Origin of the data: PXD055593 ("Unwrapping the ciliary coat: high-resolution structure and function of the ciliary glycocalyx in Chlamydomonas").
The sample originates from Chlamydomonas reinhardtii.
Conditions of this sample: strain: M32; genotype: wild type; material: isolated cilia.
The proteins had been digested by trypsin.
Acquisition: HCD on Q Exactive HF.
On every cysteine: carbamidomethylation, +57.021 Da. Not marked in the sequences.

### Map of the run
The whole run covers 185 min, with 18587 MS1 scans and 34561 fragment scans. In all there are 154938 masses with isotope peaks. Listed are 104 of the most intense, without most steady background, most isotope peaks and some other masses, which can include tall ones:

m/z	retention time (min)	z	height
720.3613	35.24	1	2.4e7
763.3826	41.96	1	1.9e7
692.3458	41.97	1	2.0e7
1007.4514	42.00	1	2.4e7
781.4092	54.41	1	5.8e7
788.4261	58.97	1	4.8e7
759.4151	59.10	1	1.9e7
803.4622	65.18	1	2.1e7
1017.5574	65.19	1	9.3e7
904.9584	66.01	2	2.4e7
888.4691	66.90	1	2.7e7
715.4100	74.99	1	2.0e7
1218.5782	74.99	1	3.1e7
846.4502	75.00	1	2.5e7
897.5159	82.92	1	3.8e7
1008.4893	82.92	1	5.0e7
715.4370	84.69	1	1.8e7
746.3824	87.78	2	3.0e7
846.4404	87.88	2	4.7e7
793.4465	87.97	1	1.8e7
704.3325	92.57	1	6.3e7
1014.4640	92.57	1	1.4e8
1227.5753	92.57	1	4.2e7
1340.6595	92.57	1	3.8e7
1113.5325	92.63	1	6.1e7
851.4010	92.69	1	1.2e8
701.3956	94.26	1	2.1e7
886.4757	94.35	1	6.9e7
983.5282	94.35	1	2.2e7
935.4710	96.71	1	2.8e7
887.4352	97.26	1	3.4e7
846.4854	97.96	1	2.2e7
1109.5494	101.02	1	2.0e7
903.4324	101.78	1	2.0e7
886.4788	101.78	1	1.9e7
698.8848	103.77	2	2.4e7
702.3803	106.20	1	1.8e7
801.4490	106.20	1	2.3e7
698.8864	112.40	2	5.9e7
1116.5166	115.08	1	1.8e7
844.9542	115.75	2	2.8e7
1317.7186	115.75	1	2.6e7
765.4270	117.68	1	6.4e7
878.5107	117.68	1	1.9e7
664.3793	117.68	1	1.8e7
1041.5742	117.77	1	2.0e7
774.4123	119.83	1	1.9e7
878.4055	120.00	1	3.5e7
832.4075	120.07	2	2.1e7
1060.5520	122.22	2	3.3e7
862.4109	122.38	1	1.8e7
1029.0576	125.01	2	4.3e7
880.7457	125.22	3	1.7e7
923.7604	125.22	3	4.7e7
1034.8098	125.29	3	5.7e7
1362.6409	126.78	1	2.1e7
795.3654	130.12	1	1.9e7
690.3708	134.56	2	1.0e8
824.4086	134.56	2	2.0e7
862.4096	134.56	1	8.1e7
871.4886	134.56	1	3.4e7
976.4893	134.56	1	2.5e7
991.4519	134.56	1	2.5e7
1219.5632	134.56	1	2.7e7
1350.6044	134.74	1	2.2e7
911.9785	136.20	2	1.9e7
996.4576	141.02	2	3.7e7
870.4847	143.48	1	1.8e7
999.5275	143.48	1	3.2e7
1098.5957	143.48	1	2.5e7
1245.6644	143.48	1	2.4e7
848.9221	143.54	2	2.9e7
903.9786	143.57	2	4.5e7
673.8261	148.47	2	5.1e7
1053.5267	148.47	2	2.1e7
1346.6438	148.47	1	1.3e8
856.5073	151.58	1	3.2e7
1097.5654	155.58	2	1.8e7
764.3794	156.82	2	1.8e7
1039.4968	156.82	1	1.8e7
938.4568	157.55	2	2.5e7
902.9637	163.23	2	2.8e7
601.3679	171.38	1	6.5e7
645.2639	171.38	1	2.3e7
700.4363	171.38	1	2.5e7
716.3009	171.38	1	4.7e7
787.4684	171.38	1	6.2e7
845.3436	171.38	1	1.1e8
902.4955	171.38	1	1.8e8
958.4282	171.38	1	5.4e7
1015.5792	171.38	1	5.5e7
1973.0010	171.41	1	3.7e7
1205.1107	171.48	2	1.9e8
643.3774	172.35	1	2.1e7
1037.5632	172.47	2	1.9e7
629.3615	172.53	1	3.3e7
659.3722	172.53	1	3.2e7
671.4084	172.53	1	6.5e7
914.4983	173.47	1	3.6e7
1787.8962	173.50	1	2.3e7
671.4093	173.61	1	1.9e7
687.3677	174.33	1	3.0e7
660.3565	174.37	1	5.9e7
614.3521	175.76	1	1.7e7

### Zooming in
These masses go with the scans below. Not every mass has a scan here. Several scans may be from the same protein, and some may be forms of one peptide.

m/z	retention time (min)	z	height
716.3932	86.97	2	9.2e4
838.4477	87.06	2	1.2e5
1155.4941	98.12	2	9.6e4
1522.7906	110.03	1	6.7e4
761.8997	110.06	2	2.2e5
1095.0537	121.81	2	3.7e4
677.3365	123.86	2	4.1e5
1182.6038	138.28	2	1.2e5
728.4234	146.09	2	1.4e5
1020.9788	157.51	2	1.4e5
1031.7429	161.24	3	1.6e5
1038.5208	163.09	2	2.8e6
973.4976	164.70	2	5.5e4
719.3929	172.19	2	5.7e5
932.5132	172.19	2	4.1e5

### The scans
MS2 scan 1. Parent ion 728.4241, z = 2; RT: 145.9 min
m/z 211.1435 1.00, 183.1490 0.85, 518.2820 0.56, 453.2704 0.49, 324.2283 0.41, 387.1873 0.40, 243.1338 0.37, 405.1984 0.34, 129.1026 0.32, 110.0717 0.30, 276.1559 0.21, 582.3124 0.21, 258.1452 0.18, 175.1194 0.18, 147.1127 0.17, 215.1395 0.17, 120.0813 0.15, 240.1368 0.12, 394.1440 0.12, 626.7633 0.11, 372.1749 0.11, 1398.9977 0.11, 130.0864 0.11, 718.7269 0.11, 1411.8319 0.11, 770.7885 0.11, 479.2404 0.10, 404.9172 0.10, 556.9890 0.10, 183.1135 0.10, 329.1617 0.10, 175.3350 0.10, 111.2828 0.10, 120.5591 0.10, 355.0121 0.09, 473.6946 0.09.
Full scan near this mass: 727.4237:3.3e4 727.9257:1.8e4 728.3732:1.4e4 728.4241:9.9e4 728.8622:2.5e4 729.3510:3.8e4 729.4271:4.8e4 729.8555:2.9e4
Suggested sequence: unidentified

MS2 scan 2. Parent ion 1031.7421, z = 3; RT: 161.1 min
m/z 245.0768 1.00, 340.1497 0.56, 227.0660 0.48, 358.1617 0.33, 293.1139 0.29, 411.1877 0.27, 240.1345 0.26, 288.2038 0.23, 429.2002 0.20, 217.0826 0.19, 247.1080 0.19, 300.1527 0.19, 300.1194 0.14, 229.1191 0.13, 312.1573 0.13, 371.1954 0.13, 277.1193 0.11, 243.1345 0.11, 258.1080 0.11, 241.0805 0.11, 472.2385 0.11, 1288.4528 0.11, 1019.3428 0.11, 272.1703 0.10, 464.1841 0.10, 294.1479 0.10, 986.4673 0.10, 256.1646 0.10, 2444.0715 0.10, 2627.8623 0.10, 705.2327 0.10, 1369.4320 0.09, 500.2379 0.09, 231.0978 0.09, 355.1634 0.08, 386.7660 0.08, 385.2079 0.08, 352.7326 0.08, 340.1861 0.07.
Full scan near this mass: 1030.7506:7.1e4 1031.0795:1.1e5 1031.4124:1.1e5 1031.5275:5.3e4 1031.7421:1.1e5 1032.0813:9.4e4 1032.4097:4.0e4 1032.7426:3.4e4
Suggested sequence: EDEDEDDDEDEDEDEDANFQHRLLR [0.50]; or other [0.50]
Fragment assignments: 217.0826 = a2, 227.0660 = b2-H2O, 245.0768 = b2, 288.2038 = y2

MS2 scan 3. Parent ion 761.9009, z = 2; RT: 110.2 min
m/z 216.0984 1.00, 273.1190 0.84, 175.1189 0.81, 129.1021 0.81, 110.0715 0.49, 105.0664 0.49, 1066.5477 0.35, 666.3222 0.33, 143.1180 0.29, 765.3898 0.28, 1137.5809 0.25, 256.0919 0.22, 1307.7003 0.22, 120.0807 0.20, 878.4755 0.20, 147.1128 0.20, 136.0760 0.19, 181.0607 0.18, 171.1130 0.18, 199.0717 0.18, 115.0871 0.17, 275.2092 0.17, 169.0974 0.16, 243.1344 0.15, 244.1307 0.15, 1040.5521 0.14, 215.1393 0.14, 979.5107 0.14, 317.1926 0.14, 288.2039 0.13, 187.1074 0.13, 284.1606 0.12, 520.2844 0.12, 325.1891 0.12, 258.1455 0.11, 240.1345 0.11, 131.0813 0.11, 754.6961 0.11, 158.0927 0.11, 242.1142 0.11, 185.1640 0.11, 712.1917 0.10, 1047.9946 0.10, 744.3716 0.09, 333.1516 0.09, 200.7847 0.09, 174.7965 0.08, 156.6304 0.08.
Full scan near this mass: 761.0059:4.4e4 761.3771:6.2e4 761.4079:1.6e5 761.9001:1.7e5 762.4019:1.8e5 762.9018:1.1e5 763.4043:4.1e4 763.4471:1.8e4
Suggested sequence: SQGLASTLVGYEAAR [0.99]
Fragment assignments: 136.0760 = imm(Y), 143.1180 = int(GL-CO), 158.0927 = y1-NH3, 171.1130 = int(GL), 175.1189 = y1, 199.0717 = b2-NH3, 215.1393 = int(TL), 216.0984 = b2, 256.0919 = b3-NH3, 273.1190 = b3, 317.1926 = y3, 666.3222 = y6, 765.3898 = y7, 878.4755 = y8, 979.5107 = y9, 1066.5477 = y10, 1137.5809 = y11, 1307.7003 = y13

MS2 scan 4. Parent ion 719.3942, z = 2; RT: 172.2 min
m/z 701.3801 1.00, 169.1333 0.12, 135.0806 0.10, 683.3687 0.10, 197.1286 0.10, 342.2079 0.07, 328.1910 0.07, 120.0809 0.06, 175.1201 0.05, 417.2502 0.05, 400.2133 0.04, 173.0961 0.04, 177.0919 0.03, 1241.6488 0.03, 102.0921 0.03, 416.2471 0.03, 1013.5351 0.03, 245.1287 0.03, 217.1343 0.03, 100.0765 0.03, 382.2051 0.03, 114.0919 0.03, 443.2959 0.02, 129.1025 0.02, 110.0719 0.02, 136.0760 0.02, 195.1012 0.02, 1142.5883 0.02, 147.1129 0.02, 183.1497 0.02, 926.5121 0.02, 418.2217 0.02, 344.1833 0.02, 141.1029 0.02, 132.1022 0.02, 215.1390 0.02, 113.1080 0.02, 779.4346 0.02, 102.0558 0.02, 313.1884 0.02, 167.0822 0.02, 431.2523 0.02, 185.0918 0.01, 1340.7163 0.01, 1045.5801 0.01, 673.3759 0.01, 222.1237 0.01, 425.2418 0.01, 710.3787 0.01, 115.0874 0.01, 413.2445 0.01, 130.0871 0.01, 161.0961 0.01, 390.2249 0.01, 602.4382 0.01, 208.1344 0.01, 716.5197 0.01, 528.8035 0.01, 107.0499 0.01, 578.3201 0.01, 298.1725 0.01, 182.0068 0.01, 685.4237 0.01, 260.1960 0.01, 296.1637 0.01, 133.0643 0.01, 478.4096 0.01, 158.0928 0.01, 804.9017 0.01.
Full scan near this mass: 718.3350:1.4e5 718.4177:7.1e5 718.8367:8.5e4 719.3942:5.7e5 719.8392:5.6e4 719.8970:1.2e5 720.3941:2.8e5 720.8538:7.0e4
Suggested sequence: PVVESFGFTSVLR [0.90]
Fragment assignments: 102.0558 = imm(E), 120.0809 = imm(F), 158.0928 = y1-NH3, 169.1333 = a2, 175.1201 = y1, 197.1286 = b2, 390.2249 = y7 2+, 425.2418 = b4, 710.3787 = precursor-H2O 2+, 779.4346 = y7, 926.5121 = y8, 1013.5351 = y9, 1142.5883 = y10, 1241.6488 = y11, 1340.7163 = y12

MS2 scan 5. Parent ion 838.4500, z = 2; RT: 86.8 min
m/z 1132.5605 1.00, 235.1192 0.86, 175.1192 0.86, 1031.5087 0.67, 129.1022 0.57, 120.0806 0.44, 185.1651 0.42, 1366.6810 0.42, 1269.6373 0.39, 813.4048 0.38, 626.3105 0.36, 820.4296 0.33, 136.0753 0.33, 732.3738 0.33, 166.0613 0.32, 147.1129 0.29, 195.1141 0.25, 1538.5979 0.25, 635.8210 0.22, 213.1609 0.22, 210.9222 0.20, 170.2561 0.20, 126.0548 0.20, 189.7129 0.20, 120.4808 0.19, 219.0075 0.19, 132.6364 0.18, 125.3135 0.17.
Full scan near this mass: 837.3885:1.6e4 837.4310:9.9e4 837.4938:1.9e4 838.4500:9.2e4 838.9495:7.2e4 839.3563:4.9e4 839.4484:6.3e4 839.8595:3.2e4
Suggested sequence: VLPPHTAFTATTTYR [0.99]
Fragment assignments: 120.0806 = imm(F), 136.0753 = imm(Y), 175.1192 = y1, 185.1651 = a2, 195.1141 = int(PP), 213.1609 = b2, 235.1192 = int(PH), 626.3105 = y11-H2O 2+, 732.3738 = y13 2+, 813.4048 = y7, 1031.5087 = y9, 1132.5605 = y10, 1269.6373 = y11, 1366.6810 = y12

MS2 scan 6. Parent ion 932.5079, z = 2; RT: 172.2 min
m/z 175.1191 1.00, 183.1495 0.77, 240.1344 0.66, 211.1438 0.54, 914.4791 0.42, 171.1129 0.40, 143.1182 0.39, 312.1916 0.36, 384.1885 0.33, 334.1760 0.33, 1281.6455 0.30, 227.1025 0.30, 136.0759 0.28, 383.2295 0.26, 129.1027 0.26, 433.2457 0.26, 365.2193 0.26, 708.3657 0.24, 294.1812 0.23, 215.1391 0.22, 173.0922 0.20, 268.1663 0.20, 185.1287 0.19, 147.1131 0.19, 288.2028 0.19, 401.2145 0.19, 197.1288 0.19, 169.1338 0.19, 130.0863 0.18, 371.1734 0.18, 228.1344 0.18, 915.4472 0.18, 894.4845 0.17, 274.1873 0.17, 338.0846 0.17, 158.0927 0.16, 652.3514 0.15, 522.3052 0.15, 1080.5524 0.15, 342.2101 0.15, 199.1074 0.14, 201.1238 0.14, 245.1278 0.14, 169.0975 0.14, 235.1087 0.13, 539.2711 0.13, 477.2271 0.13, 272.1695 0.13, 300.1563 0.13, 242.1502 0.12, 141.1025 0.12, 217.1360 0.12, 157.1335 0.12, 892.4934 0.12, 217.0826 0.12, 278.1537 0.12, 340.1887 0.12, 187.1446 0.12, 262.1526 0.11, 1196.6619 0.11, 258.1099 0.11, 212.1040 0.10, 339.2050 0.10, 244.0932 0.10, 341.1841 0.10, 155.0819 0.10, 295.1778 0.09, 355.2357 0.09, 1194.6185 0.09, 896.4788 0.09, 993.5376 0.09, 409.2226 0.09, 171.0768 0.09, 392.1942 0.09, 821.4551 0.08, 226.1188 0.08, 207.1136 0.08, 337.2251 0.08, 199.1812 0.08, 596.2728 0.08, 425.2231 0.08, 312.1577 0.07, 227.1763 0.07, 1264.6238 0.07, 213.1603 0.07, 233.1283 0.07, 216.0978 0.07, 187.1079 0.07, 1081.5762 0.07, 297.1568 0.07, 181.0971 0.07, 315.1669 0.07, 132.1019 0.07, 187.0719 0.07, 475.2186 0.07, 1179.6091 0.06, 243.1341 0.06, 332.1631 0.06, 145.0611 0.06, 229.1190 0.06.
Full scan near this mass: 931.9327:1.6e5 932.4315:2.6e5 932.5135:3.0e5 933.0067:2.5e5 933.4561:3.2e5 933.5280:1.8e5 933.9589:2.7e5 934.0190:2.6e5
Suggested sequence: not identified

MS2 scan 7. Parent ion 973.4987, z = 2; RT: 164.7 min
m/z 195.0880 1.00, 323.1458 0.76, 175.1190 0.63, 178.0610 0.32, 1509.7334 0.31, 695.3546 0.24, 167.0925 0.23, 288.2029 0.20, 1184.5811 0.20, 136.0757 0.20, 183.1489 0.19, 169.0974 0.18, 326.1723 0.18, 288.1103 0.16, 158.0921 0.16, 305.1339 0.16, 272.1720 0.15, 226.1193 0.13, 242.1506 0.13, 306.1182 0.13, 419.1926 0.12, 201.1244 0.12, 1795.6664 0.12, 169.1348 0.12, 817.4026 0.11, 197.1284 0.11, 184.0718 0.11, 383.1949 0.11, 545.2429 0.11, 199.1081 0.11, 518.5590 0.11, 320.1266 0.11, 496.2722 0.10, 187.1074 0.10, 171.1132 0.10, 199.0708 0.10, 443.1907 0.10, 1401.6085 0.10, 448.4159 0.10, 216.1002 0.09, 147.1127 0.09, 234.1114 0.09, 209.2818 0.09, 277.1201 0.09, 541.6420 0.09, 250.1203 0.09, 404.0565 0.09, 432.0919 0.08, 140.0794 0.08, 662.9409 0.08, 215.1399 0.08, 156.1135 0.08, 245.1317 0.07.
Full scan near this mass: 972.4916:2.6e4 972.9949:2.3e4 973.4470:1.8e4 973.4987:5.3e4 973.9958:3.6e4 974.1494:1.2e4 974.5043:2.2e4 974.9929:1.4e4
Suggested sequence: GHQLPIDAVGFDFEMLR picked at isotope +1 [0.90]
Fragment assignments: 158.0921 = y1-NH3, 167.0925 = a2, 171.1132 = int(AV), 175.1190 = y1, 195.0880 = b2, 242.1506 = int(QL), 245.1317 = int(ML), 277.1201 = int(FE), 288.2029 = y2, 305.1339 = b3-H2O, 306.1182 = b3-NH3, 320.1266 = int(GFD), 323.1458 = b3, 326.1723 = int(PID), 419.1926 = int(VGFD), 695.3546 = y5, 1184.5811 = y10, 1509.7334 = y13

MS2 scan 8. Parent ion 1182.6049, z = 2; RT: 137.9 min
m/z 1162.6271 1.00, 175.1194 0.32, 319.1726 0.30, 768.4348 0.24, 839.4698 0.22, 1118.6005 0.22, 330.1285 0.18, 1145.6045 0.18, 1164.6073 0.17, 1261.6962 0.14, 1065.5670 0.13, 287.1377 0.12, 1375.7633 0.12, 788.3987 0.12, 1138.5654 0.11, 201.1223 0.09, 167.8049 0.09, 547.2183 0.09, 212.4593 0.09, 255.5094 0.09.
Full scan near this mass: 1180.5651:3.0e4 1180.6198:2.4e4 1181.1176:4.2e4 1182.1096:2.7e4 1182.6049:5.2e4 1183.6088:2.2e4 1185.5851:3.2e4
Suggested sequence: SAQMEEAELLVPPEAPPAQLSR picked at isotope +1 [0.90]
Fragment assignments: 175.1194 = y1, 201.1223 = int(LS), 287.1377 = b3, 330.1285 = int(EEA), 547.2183 = b5, 768.4348 = y7, 839.4698 = y8, 1065.5670 = y10, 1138.5654 = y21 2+, 1145.6045 = y11-NH3, 1162.6271 = y11, 1261.6962 = y12

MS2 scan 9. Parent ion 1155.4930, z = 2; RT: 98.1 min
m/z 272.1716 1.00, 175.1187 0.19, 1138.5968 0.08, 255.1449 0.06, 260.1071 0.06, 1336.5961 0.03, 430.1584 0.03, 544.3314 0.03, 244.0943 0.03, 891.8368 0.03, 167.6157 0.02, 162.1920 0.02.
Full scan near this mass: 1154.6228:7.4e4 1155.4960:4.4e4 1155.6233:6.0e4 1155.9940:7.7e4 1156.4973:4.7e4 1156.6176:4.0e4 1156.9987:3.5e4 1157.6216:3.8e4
Suggested sequence: MQADNELN[Deamidated]GTGSFAPSNMGDPR [0.45]; or MQADN[Deamidated]ELNGTGSFAPSNMGDPR [0.15]; or other [0.40]
Fragment assignments for the first candidate: 175.1187 = y1, 244.0943 = int(NE), 255.1449 = y2-NH3, 260.1071 = b2, 272.1716 = y2, 430.1584 = int(ADNE), 1336.5961 = y13

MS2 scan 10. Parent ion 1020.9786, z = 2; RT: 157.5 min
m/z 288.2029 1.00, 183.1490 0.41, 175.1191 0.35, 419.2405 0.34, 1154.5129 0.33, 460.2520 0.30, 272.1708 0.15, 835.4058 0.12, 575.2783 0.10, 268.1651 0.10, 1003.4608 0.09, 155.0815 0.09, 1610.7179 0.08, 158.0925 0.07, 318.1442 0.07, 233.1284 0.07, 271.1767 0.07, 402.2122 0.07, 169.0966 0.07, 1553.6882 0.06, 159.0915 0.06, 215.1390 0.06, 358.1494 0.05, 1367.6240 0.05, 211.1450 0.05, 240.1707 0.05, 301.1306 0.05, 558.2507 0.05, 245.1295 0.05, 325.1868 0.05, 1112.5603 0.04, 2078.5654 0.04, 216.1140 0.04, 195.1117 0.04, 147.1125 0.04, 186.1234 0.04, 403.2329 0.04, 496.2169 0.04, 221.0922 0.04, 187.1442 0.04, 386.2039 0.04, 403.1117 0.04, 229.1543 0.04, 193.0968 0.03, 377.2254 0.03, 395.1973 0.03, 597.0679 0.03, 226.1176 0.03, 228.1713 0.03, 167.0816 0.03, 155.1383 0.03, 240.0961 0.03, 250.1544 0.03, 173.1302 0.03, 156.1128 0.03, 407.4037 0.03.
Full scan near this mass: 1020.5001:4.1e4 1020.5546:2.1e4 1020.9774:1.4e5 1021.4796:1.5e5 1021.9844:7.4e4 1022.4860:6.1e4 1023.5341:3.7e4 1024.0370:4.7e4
Suggested sequence: YGPIGWNVPYGFDDGDLR [0.99]
Fragment assignments: 155.0815 = int(GP), 158.0925 = y1-NH3, 159.0915 = imm(W), 175.1191 = y1, 183.1490 = int(PI-CO), 193.0968 = a2, 211.1450 = int(PI), 221.0922 = b2, 268.1651 = int(GPI), 271.1767 = y2-NH3, 288.2029 = y2, 301.1306 = int(WN), 318.1442 = b3, 325.1868 = int(GPIG), 358.1494 = int(GWN), 386.2039 = y3-NH3, 403.1117 = int(DDGD), 403.2329 = y3, 460.2520 = y4, 558.2507 = y5-NH3, 575.2783 = y5, 1154.5129 = y10, 1367.6240 = y12, 1610.7179 = y14

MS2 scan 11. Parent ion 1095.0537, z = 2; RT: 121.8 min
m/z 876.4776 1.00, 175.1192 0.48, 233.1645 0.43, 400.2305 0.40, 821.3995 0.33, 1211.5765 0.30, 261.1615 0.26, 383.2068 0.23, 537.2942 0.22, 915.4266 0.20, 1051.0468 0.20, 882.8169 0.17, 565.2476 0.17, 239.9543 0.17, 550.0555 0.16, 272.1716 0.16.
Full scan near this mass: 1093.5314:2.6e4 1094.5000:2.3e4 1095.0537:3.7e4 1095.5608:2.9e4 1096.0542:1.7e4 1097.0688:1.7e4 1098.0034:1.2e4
Suggested sequence: FLITSTSEVYGDPLEHPQR [0.90]
Fragment assignments: 175.1192 = y1, 233.1645 = a2, 261.1615 = b2, 383.2068 = y3-NH3, 400.2305 = y3, 537.2942 = y4, 876.4776 = y7, 1211.5765 = y10

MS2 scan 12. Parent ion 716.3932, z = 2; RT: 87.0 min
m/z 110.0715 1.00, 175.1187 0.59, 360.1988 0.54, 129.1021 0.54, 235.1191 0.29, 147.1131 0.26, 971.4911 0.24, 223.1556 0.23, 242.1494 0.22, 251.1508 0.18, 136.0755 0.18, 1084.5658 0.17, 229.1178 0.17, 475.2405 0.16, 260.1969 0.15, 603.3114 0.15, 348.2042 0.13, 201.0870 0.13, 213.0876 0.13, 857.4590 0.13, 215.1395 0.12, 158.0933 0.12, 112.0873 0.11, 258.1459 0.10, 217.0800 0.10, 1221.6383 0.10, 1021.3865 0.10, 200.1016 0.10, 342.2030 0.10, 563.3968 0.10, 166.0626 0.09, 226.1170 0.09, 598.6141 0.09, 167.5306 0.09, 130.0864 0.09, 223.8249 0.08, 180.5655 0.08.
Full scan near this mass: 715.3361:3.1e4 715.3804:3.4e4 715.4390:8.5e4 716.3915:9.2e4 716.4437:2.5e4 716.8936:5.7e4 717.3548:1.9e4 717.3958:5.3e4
Suggested sequence: LPHLNTLAPN[Deamidated]GGAR [0.90]
Fragment assignments: 110.0715 = imm(H), 112.0873 = imm(R-NH3), 158.0933 = y1-NH3, 175.1187 = y1, 213.0876 = int(PN[Deamidated]), 215.1395 = int(TL), 223.1556 = int(HL-CO), 235.1191 = int(PH), 251.1508 = int(HL), 348.2042 = b3, 360.1988 = y4, 857.4590 = y9, 971.4911 = y10, 1084.5658 = y11, 1221.6383 = y12

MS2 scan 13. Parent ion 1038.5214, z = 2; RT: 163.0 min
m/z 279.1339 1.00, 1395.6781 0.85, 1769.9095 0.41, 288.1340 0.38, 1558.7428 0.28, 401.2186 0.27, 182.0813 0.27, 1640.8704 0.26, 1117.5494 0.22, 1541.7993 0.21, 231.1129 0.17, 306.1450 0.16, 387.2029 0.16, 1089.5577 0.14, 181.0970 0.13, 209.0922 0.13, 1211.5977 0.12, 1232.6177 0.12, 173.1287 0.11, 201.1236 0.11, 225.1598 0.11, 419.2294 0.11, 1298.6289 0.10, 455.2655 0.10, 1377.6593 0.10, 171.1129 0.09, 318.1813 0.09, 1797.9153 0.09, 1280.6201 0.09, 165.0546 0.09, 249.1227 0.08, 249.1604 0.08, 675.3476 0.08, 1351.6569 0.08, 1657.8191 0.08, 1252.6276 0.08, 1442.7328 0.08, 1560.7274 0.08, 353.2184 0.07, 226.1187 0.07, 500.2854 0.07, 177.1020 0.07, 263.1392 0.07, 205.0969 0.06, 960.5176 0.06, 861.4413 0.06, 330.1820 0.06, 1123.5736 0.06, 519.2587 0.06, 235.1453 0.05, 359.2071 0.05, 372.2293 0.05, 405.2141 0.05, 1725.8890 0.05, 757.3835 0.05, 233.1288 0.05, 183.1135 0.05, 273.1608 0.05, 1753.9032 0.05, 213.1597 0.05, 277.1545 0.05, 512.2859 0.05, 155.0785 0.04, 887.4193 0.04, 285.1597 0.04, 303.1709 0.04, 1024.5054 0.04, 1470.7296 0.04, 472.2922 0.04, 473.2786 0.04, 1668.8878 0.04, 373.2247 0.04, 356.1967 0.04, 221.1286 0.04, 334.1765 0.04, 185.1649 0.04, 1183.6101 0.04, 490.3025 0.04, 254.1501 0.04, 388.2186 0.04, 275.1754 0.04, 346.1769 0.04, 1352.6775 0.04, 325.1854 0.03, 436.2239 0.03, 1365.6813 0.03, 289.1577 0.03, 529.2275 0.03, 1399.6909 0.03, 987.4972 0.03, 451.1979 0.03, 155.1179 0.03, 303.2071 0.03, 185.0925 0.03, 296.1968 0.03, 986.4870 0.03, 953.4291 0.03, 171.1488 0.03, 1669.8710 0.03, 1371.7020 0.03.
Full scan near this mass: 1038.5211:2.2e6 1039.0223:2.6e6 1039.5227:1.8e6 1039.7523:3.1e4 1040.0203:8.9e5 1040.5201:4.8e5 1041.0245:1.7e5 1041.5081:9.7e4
Suggested sequence: VGQGLGTAM[Oxidation]RTGSPMRSPTR [0.70]; or other [0.30]
Fragment assignments: 285.1597 = b3, 356.1967 = y3-NH3, 373.2247 = y3, 455.2655 = b5, 512.2859 = b6, 987.4972 = b10, 1089.5577 = y10, 1232.6177 = b13

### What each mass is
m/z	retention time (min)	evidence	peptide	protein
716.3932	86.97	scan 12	LPHLNTLAPN[Deamidated]GGAR	Uncharacterized protein (A0A2K3CRP4)
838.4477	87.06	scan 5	VLPPHTAFTATTTYR	Flagellar associated protein (A0A2K3DZI2)
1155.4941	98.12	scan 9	MQADNELN[Deamidated]GTGSFAPSNMGDPR (only a guess)	Flagellar associated protein (A0A2K3DZI2), if the peptide is right
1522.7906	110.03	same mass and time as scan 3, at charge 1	SQGLASTLVGYEAAR	Flagellar associated protein (A0A2K3DZI2)
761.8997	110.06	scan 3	SQGLASTLVGYEAAR	Flagellar associated protein (A0A2K3DZI2)
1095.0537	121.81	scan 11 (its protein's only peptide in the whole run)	FLITSTSEVYGDPLEHPQR	UDP-glucuronate decarboxylase (A8IEW6) (rests on one peptide)
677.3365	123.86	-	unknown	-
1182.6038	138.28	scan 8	SAQMEEAELLVPPEAPPAQLSR picked at isotope +1	Uncharacterized protein (A0A2K3CRP4)
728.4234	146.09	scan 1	unknown	-
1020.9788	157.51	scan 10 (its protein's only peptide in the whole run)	YGPIGWNVPYGFDDGDLR	AAA+ ATPase domain-containing protein (A0A2K3E2Q0) (rests on one peptide)
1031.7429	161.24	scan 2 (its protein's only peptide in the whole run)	EDEDEDDDEDEDEDEDANFQHRLLR (uncertain)	Uncharacterized protein (A0A2K3DZF3), if the peptide is right (rests on one peptide)
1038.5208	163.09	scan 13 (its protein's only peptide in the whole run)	VGQGLGTAM[Oxidation]RTGSPMRSPTR (uncertain)	C2 domain-containing protein (A0A2K3CYV6), if the peptide is right (rests on one peptide)
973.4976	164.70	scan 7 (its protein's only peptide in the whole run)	GHQLPIDAVGFDFEMLR picked at isotope +1	AAA+ ATPase domain-containing protein (A0A2K3E2Q0) (rests on one peptide)
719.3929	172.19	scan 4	PVVESFGFTSVLR	Elongation factor Tu, chloroplastic (A8JHX9)
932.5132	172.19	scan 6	unknown	-

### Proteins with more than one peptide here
- Scans 3 and 5: 2 peptides of Flagellar associated protein (CHLRE_03g199500v5, A0A2K3DZI2). These scans cover residues 98-112 and 129-143 of its 483 residues. Scan 9 may belong here too.
- Scans 7 and 10: 2 peptides of AAA+ ATPase domain-containing protein (CHLRE_02g107350v5, A0A2K3E2Q0). These scans cover residues 4441-4458 and 4764-4780 of its 4906 residues.
- Scans 8 and 12: 2 peptides of Uncharacterized protein (CHLRE_17g740261v5, A0A2K3CRP4). These scans cover residues 21-42 and 786-799 of its 810 residues.